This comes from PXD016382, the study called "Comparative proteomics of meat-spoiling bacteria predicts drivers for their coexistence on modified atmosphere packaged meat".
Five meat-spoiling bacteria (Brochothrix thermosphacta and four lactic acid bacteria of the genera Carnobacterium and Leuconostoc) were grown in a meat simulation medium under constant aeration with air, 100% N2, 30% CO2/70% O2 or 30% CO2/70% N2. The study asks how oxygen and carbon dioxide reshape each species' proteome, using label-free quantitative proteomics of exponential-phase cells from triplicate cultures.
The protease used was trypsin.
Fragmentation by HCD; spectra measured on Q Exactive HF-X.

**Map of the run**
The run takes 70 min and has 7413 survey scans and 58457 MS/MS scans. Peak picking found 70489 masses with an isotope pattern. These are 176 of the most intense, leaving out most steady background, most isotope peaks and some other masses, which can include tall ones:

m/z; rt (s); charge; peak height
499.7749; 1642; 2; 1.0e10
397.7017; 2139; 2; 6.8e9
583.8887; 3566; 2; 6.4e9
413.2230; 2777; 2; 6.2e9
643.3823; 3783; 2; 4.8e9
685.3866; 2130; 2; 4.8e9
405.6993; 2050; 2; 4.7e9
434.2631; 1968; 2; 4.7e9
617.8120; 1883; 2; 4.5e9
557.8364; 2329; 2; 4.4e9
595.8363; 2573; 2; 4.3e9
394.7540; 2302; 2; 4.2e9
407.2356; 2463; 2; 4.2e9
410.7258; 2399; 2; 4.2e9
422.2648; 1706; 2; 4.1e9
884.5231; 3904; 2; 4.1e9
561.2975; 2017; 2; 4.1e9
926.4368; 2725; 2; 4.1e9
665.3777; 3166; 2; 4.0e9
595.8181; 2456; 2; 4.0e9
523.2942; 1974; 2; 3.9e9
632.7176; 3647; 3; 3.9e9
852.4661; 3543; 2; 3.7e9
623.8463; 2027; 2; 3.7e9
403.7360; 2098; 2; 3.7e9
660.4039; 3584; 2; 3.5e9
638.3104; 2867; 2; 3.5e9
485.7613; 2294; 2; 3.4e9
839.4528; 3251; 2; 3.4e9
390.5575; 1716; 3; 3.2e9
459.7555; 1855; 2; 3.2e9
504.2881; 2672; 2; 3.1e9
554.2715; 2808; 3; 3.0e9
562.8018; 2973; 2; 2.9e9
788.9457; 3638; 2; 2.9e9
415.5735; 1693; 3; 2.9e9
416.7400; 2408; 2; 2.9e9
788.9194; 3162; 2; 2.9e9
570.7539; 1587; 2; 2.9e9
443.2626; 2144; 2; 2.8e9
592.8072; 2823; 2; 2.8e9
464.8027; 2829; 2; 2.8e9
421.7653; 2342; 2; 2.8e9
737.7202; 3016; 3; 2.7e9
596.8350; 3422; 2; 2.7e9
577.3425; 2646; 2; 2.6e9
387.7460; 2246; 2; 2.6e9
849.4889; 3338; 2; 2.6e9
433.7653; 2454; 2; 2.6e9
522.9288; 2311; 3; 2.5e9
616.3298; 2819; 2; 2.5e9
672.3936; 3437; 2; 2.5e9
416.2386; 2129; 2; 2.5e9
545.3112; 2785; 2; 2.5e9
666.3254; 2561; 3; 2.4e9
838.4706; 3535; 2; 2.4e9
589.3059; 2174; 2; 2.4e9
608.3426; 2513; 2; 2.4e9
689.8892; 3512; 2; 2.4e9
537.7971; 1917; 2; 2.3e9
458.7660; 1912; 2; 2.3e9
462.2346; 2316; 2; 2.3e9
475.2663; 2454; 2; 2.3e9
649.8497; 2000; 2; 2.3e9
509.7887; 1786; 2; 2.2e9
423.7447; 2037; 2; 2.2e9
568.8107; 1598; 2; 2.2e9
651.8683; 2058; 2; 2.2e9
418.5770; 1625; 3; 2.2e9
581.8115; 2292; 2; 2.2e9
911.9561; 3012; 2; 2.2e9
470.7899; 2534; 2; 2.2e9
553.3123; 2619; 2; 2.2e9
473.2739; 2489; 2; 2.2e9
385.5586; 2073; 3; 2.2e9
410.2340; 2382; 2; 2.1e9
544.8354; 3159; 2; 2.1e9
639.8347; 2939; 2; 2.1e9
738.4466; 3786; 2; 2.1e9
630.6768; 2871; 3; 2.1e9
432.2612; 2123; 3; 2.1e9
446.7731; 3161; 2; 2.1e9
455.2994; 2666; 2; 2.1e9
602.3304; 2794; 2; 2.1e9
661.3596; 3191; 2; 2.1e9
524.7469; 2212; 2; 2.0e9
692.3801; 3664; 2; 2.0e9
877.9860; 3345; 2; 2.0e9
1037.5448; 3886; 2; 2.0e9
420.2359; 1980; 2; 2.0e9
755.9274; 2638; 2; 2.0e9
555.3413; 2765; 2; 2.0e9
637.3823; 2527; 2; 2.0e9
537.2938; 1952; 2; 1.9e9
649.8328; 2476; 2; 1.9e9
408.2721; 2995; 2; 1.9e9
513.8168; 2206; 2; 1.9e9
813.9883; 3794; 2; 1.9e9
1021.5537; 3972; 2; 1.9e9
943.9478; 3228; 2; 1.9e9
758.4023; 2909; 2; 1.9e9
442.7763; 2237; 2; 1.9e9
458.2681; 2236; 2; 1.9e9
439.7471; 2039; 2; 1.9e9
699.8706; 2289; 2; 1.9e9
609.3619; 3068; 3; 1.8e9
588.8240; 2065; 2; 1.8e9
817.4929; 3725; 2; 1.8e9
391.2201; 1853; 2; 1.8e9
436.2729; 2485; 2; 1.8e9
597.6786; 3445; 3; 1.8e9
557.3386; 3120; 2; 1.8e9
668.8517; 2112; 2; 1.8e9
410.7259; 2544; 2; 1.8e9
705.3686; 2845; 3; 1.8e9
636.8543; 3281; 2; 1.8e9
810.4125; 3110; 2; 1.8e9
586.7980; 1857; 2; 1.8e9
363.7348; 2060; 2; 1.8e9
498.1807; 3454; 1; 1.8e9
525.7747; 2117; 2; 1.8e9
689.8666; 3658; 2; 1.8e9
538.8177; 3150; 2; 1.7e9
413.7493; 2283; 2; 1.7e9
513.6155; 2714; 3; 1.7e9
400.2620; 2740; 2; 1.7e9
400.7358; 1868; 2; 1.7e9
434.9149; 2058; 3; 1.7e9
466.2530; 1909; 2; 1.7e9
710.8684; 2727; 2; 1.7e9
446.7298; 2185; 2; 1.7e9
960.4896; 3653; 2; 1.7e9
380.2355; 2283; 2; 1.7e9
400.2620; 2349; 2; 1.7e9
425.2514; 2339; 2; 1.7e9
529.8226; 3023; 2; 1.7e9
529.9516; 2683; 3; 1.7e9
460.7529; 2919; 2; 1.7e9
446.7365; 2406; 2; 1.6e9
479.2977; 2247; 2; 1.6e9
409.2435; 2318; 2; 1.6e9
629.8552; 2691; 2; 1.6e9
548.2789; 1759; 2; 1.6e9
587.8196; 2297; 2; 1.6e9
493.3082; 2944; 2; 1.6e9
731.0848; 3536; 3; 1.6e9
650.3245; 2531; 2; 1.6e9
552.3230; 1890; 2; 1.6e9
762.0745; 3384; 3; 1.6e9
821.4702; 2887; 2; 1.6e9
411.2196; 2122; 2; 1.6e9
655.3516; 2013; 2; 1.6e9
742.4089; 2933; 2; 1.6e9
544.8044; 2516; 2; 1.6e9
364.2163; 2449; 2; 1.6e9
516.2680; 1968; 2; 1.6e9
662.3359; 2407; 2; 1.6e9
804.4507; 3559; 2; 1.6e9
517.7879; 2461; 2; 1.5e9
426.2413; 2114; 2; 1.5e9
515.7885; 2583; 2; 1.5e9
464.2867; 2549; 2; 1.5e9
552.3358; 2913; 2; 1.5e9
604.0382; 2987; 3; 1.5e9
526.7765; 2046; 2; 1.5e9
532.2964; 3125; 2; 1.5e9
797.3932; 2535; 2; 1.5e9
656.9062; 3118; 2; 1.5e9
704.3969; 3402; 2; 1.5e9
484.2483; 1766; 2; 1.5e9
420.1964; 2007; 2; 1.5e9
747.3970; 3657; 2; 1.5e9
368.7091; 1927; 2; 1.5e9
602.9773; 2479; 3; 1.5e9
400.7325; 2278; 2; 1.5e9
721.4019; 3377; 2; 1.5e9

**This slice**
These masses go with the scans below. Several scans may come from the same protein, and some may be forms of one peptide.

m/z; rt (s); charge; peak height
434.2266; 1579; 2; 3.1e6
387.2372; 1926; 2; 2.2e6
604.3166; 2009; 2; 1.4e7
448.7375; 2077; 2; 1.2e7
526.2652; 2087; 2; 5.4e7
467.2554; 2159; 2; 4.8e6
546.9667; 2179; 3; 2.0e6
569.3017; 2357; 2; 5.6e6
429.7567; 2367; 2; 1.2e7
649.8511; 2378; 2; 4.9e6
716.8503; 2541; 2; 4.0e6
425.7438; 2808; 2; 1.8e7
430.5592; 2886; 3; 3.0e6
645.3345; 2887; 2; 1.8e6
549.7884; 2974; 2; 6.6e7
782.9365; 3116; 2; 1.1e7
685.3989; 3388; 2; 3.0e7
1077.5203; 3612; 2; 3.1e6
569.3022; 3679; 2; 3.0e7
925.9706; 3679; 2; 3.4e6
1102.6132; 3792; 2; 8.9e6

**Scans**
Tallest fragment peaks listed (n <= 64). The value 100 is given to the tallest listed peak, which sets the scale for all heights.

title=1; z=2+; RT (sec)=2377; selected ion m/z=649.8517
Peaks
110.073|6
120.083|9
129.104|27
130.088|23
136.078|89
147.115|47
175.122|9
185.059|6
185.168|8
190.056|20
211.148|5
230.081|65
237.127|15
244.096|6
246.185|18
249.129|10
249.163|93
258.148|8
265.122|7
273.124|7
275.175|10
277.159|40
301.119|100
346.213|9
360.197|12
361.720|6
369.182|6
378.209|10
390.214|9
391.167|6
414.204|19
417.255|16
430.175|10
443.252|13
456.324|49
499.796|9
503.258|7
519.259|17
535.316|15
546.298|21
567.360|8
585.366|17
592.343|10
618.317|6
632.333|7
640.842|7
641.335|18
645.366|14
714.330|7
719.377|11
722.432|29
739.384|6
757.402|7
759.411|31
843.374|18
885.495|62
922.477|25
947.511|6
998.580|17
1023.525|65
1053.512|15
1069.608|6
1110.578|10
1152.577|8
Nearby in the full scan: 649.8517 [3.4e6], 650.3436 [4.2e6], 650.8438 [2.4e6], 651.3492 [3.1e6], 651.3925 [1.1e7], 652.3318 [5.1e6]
First choice: DNAIYHEPLVK
Estimated confidence: high
Also possible: none in contention
Ion assignments:
H immonium 110.073
y1-H2O 129.104
y1-NH3 130.088
Y immonium 136.078
y1 147.115
internal PL 211.148
b2 230.081
y2 246.185
a3 273.124
b3 301.119
y6 2+ 361.720
b4 414.204
y7 2+ 443.252
y4 456.324
y8 2+ 499.796
y9 2+ 535.316
y5-H2O 567.360
y5 585.366
p-H2O 2+ 640.842
p-NH3 2+ 641.335
b6 714.330
y6 722.432
b7 843.374
y7 885.495
y8 998.580
b9 1053.512
b10 1152.577
Another precursor seems to contribute: YLTYNVEAAQK, charge 2, m/z 650.34; its peaks: y2 275.175, b2 277.159, y3 346.213, b3 378.209, y4 417.255, y5 546.298, y6 645.366, y7 759.411, y8 922.477, y9 1023.525

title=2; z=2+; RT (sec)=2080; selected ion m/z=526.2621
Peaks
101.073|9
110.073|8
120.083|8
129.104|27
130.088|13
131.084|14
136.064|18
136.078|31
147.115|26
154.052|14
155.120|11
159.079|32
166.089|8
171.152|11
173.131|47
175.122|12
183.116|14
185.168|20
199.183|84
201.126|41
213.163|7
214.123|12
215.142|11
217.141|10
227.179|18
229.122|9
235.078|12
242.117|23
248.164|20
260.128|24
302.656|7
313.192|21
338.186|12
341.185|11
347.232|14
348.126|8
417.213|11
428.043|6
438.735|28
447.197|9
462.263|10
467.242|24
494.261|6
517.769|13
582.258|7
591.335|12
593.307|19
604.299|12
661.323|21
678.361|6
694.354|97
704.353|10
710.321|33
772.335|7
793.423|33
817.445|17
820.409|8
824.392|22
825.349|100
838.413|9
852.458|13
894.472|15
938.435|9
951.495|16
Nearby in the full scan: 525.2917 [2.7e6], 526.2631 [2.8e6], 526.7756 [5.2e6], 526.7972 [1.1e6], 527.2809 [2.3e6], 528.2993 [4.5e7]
First choice: LIDGADEYR
Estimated confidence: high
Also possible: none in contention
Ion assignments:
Y immonium 136.078
y1 175.122
a2 199.183
b2 227.179
y2 338.186
y4 582.258
y6 710.321
y7 825.349
y8 938.435
Another precursor seems to contribute: TGTVTMDVTK, charge 2, m/z 526.78; its peaks: y1 147.115, b2 159.079, y2 248.164, b3 260.128, y3 347.232, y4 462.263, y5 593.307, y6 694.354, y7 793.423, y8 894.472, y9 951.495

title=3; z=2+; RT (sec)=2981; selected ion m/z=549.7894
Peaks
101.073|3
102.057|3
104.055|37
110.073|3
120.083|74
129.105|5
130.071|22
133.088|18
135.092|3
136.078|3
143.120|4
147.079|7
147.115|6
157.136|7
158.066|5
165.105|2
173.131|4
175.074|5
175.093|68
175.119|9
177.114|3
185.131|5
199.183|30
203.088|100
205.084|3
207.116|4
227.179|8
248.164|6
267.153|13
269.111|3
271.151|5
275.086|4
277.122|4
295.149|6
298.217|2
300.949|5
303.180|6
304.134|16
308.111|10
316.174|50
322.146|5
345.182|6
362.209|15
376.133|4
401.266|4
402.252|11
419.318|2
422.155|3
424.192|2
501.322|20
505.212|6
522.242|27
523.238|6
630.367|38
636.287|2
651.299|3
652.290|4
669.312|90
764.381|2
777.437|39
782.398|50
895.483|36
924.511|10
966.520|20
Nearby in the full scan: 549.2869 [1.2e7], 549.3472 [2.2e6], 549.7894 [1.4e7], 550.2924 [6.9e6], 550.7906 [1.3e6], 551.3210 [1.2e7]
First choice: SSFFEVVQR
Estimated confidence: high
Also possible: none in contention
Ion assignments:
Q immonium 101.073
E immonium 102.057
F immonium 120.083
a2 147.079
b2 175.074
y1 175.119
y2 303.180
b3-H2O 304.134
b3 322.146
y3 402.252
internal FFE 424.192
y4 501.322
y5 630.367
y6 777.437
y7 924.511

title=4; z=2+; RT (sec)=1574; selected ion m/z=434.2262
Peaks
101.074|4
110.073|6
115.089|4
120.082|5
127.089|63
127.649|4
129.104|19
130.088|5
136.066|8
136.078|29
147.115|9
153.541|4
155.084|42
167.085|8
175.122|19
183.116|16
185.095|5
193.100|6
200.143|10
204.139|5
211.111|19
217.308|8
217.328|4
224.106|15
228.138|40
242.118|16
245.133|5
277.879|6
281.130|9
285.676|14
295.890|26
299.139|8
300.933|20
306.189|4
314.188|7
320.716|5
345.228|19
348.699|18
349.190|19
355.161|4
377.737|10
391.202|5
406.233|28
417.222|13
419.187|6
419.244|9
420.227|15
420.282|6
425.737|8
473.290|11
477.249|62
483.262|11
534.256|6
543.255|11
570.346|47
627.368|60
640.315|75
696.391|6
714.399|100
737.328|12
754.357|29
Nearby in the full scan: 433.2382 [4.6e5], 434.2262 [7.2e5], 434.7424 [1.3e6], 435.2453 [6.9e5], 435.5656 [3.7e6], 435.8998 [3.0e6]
First choice: LNYGASSR
Estimated confidence: high
Also possible: none in contention
Ion assignments:
Y immonium 136.078
y1 175.122
a2 200.143
b2-NH3 211.111
b2 228.138
y3 349.190
b3 391.202
y4 420.227
y5 477.249
y6 640.315
y7-NH3 737.328
y7 754.357

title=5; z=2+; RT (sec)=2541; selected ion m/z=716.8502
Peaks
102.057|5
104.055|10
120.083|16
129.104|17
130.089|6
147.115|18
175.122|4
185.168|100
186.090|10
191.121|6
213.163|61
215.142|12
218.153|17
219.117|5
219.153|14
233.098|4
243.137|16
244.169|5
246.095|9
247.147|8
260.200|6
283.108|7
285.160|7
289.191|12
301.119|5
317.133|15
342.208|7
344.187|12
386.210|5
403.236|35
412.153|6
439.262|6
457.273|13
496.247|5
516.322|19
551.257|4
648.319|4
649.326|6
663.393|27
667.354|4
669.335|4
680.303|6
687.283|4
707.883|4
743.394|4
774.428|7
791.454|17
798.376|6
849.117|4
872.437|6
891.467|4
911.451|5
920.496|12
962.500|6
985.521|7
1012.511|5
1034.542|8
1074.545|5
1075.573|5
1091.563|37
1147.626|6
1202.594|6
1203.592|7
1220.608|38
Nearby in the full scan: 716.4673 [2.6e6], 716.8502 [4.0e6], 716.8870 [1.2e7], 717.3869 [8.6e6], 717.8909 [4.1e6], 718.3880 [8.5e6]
First choice: MNAMLESFHQPK
Estimated confidence: fairly high
Also possible: none in contention
Ion assignments:
E immonium 102.057
M immonium 104.055
F immonium 120.083
y1-H2O 129.104
y1-NH3 130.089
y1 147.115
y2 244.169
b2 246.095
b3 317.133
y6 743.394
y7 872.437
y8 985.521

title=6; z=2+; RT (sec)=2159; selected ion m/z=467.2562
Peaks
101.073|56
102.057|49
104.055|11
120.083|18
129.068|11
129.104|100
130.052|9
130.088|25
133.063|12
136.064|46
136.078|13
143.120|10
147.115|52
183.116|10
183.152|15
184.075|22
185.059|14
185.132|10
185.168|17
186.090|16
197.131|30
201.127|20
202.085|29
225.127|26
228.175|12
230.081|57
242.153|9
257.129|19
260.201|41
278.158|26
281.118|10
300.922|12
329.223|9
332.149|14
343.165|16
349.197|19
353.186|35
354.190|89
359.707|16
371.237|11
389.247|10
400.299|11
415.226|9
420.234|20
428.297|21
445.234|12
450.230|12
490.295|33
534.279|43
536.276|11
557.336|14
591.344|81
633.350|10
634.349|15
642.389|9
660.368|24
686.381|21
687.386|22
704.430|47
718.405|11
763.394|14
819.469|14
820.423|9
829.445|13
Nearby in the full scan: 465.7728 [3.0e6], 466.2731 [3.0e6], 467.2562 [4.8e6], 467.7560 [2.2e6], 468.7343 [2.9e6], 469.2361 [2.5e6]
First choice: NDLTTEIK
Estimated confidence: high
Also possible: none in contention
Ion assignments:
E immonium 102.057
y1-H2O 129.104
y1-NH3 130.088
y1 147.115
a2 202.085
b2 230.081
y2 260.201
internal TTE 332.149
b3 343.165
y3-H2O 371.237
y3 389.247
internal LTTE 445.234
y4 490.295
y5 591.344
y6 704.430

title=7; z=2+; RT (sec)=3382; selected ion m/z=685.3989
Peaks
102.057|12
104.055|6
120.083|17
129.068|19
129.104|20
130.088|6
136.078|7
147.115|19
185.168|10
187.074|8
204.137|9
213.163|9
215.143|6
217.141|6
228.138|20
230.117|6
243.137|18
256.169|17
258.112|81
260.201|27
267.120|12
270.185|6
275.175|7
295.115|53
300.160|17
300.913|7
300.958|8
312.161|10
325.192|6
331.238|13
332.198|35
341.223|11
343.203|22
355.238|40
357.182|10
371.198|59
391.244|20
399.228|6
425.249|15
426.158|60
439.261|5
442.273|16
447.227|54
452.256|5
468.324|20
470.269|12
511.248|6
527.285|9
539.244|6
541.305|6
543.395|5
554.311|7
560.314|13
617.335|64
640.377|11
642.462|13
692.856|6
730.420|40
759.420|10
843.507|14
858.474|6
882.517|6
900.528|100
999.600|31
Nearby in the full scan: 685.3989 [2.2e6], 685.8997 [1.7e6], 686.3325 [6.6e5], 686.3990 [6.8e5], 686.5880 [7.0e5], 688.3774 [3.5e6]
First choice: AGELVGLIGLN(+0.98)GAGK
Estimated confidence: high
Also possible: none in contention
Ion assignments:
E immonium 102.057
b2 129.068
y1-H2O 129.104
y1-NH3 130.088
y1 147.115
internal LV-CO 185.168
internal GE 187.074
y2 204.137
internal LV 213.163
internal EL-CO 215.143
a3 230.117
internal EL 243.137
b3 258.112
internal LVG 270.185
y3 275.175
internal GEL 300.160
y4 332.198
internal GLIG 341.223
a4 343.203
internal LN(+0.98)GA 357.182
b4 371.198
internal GELV 399.228
a5 442.273
y5 447.227
b5-H2O 452.256
b5 470.269
b6 527.285
y6 560.314
y7 617.335
b7 640.377
y8 730.420
y9 843.507
y10 900.528
y11 999.600

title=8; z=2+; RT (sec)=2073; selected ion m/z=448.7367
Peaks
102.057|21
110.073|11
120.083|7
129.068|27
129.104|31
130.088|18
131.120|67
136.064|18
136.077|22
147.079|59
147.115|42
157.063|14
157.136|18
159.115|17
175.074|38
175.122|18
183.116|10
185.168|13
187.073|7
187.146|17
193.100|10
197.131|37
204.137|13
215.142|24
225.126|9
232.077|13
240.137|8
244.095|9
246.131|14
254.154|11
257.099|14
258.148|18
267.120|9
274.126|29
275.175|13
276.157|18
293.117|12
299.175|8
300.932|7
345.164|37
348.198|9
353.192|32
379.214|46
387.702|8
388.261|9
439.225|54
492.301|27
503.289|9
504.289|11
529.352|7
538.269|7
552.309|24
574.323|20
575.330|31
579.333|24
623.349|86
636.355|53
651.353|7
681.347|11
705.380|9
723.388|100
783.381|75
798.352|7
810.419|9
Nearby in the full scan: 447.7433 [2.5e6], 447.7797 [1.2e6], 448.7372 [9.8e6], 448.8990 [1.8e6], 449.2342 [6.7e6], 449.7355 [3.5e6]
First choice: LC(+57.02)AIYEK
Estimated confidence: high
Also possible: none in contention
Ion assignments:
E immonium 102.057
y1-H2O 129.104
y1-NH3 130.088
Y immonium 136.077
y1 147.115
a2 246.131
y2-H2O 258.148
b2 274.126
y2 276.157
b3 345.164
internal AIY 348.198
y3 439.225
y4 552.309
y5 623.349
y6 783.381

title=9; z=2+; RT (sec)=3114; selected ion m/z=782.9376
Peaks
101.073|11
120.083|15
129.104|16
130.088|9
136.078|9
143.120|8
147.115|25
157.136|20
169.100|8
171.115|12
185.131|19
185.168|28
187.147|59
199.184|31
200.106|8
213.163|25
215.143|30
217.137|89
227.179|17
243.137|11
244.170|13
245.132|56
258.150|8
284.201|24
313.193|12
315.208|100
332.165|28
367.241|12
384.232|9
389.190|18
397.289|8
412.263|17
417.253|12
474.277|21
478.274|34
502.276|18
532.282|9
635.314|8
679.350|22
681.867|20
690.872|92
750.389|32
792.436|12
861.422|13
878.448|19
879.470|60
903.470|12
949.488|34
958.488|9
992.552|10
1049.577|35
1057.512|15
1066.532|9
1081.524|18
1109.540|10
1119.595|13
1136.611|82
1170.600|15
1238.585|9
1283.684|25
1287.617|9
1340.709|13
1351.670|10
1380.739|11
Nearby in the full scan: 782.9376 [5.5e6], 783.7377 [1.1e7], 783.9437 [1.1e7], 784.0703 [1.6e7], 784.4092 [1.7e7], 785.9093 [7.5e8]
First choice: LAPFSGISTNVYPAK
Estimated confidence: high
Also possible: none in contention
Ion assignments:
F immonium 120.083
y1-H2O 129.104
y1-NH3 130.088
Y immonium 136.078
y1 147.115
a2 157.136
b2 185.131
internal SGI 258.150
y3 315.208
internal PFS 332.165
internal PFSG 389.190
y4 478.274
internal PFSGI 502.276
y13-H2O 2+ 681.867
y13 2+ 690.872
y7 792.436
y8 879.470
y9 992.552
y10 1049.577
y11-NH3 1119.595
y11 1136.611
y12 1283.684
y13 1380.739

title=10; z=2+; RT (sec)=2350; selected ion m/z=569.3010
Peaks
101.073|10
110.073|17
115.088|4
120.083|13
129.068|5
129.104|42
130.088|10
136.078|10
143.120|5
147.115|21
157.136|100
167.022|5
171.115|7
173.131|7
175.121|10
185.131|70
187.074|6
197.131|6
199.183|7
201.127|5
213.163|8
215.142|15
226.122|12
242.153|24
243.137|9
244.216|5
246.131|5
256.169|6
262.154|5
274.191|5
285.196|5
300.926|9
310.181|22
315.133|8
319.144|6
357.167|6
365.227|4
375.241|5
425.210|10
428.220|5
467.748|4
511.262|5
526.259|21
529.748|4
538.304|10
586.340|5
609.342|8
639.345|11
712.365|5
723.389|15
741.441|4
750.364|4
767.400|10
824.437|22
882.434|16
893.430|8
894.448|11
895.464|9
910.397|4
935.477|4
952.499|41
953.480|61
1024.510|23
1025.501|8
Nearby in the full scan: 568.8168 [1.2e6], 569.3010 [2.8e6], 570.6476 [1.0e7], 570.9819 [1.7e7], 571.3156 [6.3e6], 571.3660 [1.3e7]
First choice: LAADQITDYK
Estimated confidence: high
Also possible: none in contention
Ion assignments:
Q immonium 101.073
y1-H2O 129.104
y1-NH3 130.088
Y immonium 136.078
y1 147.115
a2 157.136
b2 185.131
b3 256.169
y2 310.181
internal ADQ 315.133
y3 425.210
internal ADQI 428.220
y4 526.259
y5 639.345
y6 767.400
y7 882.434
y8 953.480
y9 1024.510
Another precursor seems to contribute: ALGATNAYLSR, charge 2, m/z 568.82; its peaks: y1 175.121, b3 242.153, y2 262.154, y3 375.241, y4 538.304, y5 609.342, y6 723.389, y7 824.437, y9 952.499

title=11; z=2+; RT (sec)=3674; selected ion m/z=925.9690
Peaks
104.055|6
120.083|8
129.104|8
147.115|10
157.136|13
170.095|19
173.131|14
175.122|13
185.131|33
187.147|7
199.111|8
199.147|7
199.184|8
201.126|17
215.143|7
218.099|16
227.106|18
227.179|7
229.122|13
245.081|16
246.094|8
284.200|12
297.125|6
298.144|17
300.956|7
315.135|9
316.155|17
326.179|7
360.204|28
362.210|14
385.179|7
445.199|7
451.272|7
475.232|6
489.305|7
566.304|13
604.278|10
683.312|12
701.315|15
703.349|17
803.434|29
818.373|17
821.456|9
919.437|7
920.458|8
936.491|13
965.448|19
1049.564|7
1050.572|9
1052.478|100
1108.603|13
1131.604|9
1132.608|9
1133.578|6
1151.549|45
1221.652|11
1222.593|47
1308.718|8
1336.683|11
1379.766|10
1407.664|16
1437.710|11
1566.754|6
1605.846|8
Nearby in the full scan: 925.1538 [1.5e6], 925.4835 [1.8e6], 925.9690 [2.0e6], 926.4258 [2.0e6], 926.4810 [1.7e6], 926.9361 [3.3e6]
First choice: NMPEASLDDIYIQLTK
Estimated confidence: medium
Also possible: none in contention
Ion assignments:
M immonium 104.055
y1-H2O 129.104
y1 147.115
a2 218.099
b2 246.094
y4 489.305
y14 2+ 803.434
y9 1108.603
y10 1221.652
y11 1308.718
y12 1379.766
y14 1605.846

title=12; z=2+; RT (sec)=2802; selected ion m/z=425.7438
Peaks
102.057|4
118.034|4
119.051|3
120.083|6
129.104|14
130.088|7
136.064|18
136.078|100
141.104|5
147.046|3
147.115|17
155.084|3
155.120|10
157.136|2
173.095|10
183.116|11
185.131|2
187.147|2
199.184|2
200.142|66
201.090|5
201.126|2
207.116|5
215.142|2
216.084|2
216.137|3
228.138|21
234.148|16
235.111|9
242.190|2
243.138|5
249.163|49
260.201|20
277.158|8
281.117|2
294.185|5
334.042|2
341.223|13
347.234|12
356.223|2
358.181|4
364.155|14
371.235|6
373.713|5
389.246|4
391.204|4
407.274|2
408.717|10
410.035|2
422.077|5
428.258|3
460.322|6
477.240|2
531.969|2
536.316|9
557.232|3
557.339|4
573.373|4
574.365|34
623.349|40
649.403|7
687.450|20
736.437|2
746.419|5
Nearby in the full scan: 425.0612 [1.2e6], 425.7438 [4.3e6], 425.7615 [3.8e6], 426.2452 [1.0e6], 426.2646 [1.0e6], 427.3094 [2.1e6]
First choice: NISFELK
Estimated confidence: high
Also possible: none in contention
Ion assignments:
E immonium 102.057
F immonium 120.083
y1-H2O 129.104
y1-NH3 130.088
y1 147.115
a2 200.142
b2 228.138
y2-H2O 242.190
y2 260.201
internal SFE 364.155
y3-H2O 371.235
y3 389.246
internal ISFE 477.240
y4 536.316
y5 623.349
y6 736.437

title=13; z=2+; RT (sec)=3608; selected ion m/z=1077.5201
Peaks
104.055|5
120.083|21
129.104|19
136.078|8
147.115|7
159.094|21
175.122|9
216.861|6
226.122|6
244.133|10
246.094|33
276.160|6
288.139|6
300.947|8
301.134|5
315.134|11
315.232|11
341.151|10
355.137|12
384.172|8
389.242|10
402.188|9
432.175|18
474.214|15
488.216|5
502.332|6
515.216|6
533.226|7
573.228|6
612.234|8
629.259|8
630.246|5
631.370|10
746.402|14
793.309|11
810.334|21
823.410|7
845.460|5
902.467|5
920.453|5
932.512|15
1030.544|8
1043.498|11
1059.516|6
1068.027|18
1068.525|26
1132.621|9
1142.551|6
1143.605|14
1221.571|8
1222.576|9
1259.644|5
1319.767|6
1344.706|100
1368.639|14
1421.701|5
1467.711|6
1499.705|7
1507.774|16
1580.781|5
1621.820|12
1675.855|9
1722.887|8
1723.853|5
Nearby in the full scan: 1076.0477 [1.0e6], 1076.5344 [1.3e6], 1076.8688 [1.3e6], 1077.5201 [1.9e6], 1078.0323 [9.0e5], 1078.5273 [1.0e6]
First choice: MNWTNYPDSLSVDELLEK
Estimated confidence: high
Also possible: none in contention
Ion assignments:
M immonium 104.055
y1-H2O 129.104
Y immonium 136.078
y1 147.115
W immonium 159.094
b2 246.094
y2 276.160
internal WT 288.139
internal NW 301.134
y3 389.242
b3 432.175
y4 502.332
b4-H2O 515.216
b4 533.226
b5-H2O 629.259
b5-NH3 630.246
y5 631.370
y6 746.402
b6-NH3 793.309
b6 810.334
y7 845.460
y8 932.512
p-H2O 2+ 1068.525
y10 1132.621
y12 1344.706
y13 1507.774
y14 1621.820
y15 1722.887

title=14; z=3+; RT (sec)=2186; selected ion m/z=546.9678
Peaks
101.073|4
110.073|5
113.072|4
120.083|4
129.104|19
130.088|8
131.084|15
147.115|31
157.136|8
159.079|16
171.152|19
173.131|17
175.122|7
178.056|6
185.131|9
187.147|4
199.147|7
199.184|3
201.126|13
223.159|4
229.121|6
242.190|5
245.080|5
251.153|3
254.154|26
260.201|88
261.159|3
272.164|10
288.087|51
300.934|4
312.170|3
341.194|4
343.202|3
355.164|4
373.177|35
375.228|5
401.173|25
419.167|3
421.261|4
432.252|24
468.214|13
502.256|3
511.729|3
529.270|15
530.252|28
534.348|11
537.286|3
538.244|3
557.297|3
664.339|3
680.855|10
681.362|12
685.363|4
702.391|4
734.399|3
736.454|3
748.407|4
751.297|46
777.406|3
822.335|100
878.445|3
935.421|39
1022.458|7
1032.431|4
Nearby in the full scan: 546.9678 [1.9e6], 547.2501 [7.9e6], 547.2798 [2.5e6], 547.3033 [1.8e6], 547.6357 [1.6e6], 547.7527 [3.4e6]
First choice: HIIGLM(+15.99)QQQQGEIK
Estimated confidence: high
Also possible: none in contention
Ion assignments:
Q immonium 101.073
H immonium 110.073
y1-H2O 129.104
y1-NH3 130.088
y1 147.115
a2 223.159
y2-H2O 242.190
b2 251.153
y2 260.201
b6 2+ 341.194
b4 421.261
b5 534.348
y5-NH3 557.297
y6-NH3 685.363
y6 702.391

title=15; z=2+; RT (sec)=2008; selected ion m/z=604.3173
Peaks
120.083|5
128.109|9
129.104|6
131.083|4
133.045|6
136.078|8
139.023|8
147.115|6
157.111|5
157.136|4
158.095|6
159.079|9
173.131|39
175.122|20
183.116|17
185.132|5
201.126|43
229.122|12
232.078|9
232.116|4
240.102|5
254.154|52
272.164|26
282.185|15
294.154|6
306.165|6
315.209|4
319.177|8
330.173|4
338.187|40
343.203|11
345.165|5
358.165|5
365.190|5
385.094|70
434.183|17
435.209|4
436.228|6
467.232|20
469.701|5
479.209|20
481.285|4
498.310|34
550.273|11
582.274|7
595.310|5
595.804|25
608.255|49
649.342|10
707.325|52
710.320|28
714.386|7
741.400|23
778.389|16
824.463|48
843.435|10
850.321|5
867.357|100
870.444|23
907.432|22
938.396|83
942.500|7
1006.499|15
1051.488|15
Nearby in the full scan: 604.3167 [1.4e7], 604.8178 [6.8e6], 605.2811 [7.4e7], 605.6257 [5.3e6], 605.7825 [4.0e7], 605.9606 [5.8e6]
Compared with scan 2, this peptide measures about 156.11 Da heavier. Recurring here: that scan's y1, y2 and y6.
First choice: RLIDGADEYR
Estimated confidence: fairly high
Also possible: none in contention
Ion assignments:
Y immonium 136.078
y1-H2O 157.111
y1-NH3 158.095
y1 175.122
y2 338.187
y3 467.232
b4-NH3 481.285
b4 498.310
p-H2O 2+ 595.310
p-NH3 2+ 595.804
y6 710.320
b7 741.400
b8 870.444
Another precursor seems to contribute: VTVEEVNAAM(+15.99)K, charge 2, m/z 603.81; its peaks: y1 147.115, b2 201.126, y2 294.154, y3 365.190, y4 436.228, y5 550.273, y6 649.342, y7 778.389, y8 907.432, y9 1006.499

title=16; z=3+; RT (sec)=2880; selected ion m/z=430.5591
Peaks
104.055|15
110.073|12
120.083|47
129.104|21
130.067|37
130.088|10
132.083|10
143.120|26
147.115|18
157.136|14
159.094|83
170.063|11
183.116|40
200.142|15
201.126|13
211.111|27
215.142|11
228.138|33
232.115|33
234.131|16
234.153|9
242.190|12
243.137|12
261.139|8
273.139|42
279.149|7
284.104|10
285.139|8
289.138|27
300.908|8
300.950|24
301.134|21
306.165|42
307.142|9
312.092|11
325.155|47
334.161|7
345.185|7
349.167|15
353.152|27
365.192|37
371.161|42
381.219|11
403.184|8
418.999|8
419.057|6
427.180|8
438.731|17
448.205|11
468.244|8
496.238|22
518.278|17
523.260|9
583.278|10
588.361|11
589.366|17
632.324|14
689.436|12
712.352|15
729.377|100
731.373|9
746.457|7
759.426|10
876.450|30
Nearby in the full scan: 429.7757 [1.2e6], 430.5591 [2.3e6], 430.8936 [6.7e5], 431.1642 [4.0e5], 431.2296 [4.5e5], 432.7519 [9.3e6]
First choice: LNWFPNHFSK
Estimated confidence: high
Also possible: none in contention
Ion assignments:
H immonium 110.073
F immonium 120.083
y1-H2O 129.104
y1-NH3 130.088
y1 147.115
W immonium 159.094
a2 200.142
b2-NH3 211.111
b2 228.138
internal PNH 349.167
y6 2+ 365.192
y3 381.219
y7 2+ 438.731
internal NWF 448.205
internal FPNH 496.238
y4 518.278
y8-NH3 2+ 523.260
y5 632.324
y6-NH3 712.352
y6 729.377
y7 876.450

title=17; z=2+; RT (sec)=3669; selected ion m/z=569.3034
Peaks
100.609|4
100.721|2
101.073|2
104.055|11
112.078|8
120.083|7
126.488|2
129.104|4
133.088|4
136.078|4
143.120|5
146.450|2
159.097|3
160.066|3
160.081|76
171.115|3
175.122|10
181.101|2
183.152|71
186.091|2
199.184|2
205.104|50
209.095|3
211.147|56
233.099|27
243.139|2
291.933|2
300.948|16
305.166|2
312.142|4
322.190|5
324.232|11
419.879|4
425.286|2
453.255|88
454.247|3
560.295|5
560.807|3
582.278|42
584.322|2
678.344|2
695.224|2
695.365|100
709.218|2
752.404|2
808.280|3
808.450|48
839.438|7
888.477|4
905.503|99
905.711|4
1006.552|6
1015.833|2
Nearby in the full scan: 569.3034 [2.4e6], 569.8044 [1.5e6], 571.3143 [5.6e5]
First choice: MTPLLEMFR
Estimated confidence: high
Also possible: none in contention
Ion assignments:
M immonium 104.055
F immonium 120.083
y1 175.122
internal PL-CO 183.152
a2 205.104
internal PL 211.147
b2 233.099
internal LE 243.139
y2-NH3 305.166
b3-H2O 312.142
y2 322.190
internal PLL 324.232
y7 2+ 453.255
p-H2O 2+ 560.295
y4 582.278
internal PLLEM 584.322
y5 695.365
y6 808.450
y7-NH3 888.477
y7 905.503
y8 1006.552

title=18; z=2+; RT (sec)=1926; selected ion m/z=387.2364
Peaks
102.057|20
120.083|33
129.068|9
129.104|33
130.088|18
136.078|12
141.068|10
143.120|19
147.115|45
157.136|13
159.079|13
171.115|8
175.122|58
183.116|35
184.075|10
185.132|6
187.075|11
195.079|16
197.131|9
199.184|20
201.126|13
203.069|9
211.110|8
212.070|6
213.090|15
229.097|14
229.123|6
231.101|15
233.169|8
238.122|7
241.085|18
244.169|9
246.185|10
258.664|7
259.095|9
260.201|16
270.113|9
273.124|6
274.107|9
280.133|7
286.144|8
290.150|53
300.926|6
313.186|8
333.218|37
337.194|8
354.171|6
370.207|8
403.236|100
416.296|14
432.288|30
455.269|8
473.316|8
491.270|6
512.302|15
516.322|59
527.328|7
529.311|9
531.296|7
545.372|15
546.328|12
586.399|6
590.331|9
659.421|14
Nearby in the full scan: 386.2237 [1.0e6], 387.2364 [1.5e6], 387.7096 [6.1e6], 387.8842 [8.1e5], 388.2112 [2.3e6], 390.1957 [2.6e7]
First choice: NNLVSVK
Estimated confidence: high
Also possible: none in contention
Ion assignments:
y1-H2O 129.104
y1-NH3 130.088
y1 147.115
b2-NH3 212.070
b2 229.097
y2 246.185
y3 333.218
y4 432.288
y5 545.372
y6 659.421

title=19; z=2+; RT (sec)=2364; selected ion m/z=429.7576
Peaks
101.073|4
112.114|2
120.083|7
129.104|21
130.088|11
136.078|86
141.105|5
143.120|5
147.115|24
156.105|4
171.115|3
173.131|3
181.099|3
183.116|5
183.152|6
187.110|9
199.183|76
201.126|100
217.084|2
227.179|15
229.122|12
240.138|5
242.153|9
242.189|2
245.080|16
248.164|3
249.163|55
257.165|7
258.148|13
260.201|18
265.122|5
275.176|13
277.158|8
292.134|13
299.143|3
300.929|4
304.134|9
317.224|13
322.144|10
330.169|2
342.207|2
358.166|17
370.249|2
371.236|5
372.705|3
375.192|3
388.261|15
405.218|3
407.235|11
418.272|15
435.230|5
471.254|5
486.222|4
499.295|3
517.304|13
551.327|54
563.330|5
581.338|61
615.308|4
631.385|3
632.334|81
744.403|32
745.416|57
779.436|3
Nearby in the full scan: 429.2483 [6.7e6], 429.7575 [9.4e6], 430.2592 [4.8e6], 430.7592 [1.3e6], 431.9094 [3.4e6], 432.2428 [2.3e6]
First choice: LLDELQK
Estimated confidence: fairly high
Also possible: ILDEIQK, very low
Ion assignments for the first candidate:
Q immonium 101.073
y1-H2O 129.104
y1-NH3 130.088
y1 147.115
a2 199.183
b2 227.179
y2-H2O 257.165
y2-NH3 258.148
y2 275.176
b3 342.207
internal LDE 358.166
y3-H2O 370.249
y3-NH3 371.236
y3 388.261
b4 471.254
y4-H2O 499.295
y4 517.304
y5-NH3 615.308
y5 632.334
y6 745.416

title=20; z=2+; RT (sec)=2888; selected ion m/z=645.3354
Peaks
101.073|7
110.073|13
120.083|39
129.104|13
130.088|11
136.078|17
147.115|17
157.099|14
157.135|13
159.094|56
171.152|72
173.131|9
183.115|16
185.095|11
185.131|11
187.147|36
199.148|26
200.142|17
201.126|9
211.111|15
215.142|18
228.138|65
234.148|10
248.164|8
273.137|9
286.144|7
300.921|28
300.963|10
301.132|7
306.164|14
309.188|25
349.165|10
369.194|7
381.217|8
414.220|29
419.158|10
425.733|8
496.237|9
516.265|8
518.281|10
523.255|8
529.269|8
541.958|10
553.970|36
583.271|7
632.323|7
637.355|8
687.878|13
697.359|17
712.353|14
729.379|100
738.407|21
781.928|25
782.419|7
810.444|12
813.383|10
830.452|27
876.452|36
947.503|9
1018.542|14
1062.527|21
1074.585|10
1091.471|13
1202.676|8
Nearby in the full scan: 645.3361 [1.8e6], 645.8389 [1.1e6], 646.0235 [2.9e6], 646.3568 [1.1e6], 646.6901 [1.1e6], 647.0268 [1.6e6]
The same neutral mass as scan 16, in a different charge state and at about the same time. The peaks in common include that scan's b2, y1, y3, y4, y5, y6 and y7.
First choice: LNWFPNHFSK
Estimated confidence: high
Also possible: none in contention
Ion assignments:
H immonium 110.073
F immonium 120.083
y1-H2O 129.104
y1-NH3 130.088
y1 147.115
W immonium 159.094
a2 200.142
b2-NH3 211.111
b2 228.138
y2 234.148
internal NW-CO 273.137
internal NW 301.132
internal PNH 349.165
y3 381.217
b3 414.220
internal FPNH 496.237
y4 518.281
y8-NH3 2+ 523.255
internal PNHFS 583.271
y5 632.323
y6-NH3 712.353
y6 729.379
y7 876.452
y8 1062.527

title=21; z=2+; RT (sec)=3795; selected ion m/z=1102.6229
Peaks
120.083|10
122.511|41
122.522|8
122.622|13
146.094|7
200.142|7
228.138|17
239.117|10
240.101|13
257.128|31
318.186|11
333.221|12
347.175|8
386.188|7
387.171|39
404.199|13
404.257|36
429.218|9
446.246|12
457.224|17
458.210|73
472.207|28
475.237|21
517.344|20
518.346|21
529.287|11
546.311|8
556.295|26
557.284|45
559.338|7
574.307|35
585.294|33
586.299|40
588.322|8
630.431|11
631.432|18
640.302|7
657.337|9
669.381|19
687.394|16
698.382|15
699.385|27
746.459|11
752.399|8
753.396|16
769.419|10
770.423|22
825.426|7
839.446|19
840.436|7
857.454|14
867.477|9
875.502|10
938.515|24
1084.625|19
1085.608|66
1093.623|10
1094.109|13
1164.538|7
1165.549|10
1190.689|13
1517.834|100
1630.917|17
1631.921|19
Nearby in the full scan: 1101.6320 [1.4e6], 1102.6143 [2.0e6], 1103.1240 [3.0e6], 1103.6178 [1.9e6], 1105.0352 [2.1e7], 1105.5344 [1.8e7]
First choice: QQFAVIPETPVLYDELTLK
Estimated confidence: fairly high
Also possible: none in contention
Ion assignments:
F immonium 120.083
b2-H2O 239.117
b2-NH3 240.101
b2 257.128
internal FAV 318.186
internal QFA 347.175
b3-H2O 386.188
b3-NH3 387.171
b3 404.199
internal QFAV 446.246
b4-H2O 457.224
b4-NH3 458.210
b4 475.237
a5 546.311
b5-H2O 556.295
b5-NH3 557.284
b5 574.307
b6-H2O 669.381
b6 687.394
y9 1093.623
p-NH3 2+ 1094.109
y10 1190.689
y13 1517.834
y14 1630.917
y14 iso1 1631.921

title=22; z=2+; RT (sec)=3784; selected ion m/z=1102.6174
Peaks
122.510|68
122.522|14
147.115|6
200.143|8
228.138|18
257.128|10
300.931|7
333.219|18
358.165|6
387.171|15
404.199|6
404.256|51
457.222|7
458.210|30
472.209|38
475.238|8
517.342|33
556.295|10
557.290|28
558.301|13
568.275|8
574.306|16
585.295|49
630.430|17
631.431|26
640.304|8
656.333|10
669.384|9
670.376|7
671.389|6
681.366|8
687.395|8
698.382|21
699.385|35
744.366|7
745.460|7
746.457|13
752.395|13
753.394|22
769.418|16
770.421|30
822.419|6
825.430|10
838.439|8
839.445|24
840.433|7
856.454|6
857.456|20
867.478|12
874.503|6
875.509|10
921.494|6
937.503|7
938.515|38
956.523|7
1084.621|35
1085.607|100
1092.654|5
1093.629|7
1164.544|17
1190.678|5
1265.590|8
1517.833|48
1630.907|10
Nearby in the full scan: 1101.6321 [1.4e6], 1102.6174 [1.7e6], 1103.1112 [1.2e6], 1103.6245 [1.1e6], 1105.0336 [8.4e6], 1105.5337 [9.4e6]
The same precursor as scan 21 and at about the same time. The peaks in common include that scan's b3, b4, b5, b6, y9, y10, y13 and y14.
First choice: QQFAVIPETPVLYDELTLK
Estimated confidence: fairly high
Also possible: none in contention
Ion assignments:
y1 147.115
b2 257.128
b3-NH3 387.171
b3 404.199
b4-H2O 457.222
b4-NH3 458.210
b4 475.238
b5-H2O 556.295
b5 574.306
b6-H2O 669.384
b6 687.395
y9 1093.629
y10 1190.678
y13 1517.833
y14 1630.907

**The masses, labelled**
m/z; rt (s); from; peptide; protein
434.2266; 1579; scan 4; LNYGASSR; ROK family protein (A0A291KEU7)
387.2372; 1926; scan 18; NNLVSVK; ROK family protein (A0A291KEU7)
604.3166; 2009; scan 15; RLIDGADEYR; ecsA
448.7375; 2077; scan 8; LC(+57.02)AIYEK; Uncharacterized protein (A0A1D2LF27)
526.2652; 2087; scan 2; LIDGADEYR; ecsA
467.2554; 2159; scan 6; NDLTTEIK; ROK family protein (A0A291KEU7)
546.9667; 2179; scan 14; HIIGLM(+15.99)QQQQGEIK; ecsA
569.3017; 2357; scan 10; LAADQITDYK; Uncharacterized protein (A0A1D2LF27)
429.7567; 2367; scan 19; LLDELQK; ROK family protein (A0A291KEU7)
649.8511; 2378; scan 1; DNAIYHEPLVK; metQ
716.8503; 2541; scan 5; MNAMLESFHQPK; ROK family protein (A0A291KEU7)
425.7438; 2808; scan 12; NISFELK; ecsA
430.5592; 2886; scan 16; LNWFPNHFSK; ecsA
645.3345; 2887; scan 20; LNWFPNHFSK; ecsA
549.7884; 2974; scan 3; SSFFEVVQR; ROK family protein (A0A291KEU7)
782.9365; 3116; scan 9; LAPFSGISTNVYPAK; ROK family protein (A0A291KEU7)
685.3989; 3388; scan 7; AGELVGLIGLN(+0.98)GAGK; ecsA
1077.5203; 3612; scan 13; MNWTNYPDSLSVDELLEK; Uncharacterized protein (A0A1D2LF27)
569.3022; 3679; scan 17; MTPLLEMFR; ecsA
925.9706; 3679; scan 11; NMPEASLDDIYIQLTK (uncertain); ecsA, if the peptide is right
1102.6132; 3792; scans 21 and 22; QQFAVIPETPVLYDELTLK; ecsA

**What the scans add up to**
- Scans 2, 7, 12, 14, 15, 16, 17, 20, 21 and 22: 8 peptides of ABC transporter (ATP-binding protein) (ecsA, A0A2X0QRP1). These scans cover residues 27-48, 54-67, 72-100, 121-129 and 134-143 of its 254 residues. Scan 11 may belong here too.
- Scans 3, 4, 5, 6, 9, 18 and 19: 7 peptides of ROK family protein (CNY62_04645, A0A291KEU7). These scans cover residues 1-12, 51-64, 166-173, 203-210, 350-358 and 364-378 of its 399 residues.
- Scans 8, 10 and 13: 3 peptides of Uncharacterized protein (BTBSAS_10177, A0A1D2LF27). These scans cover residues 1-28 and 42-48 of its 129 residues.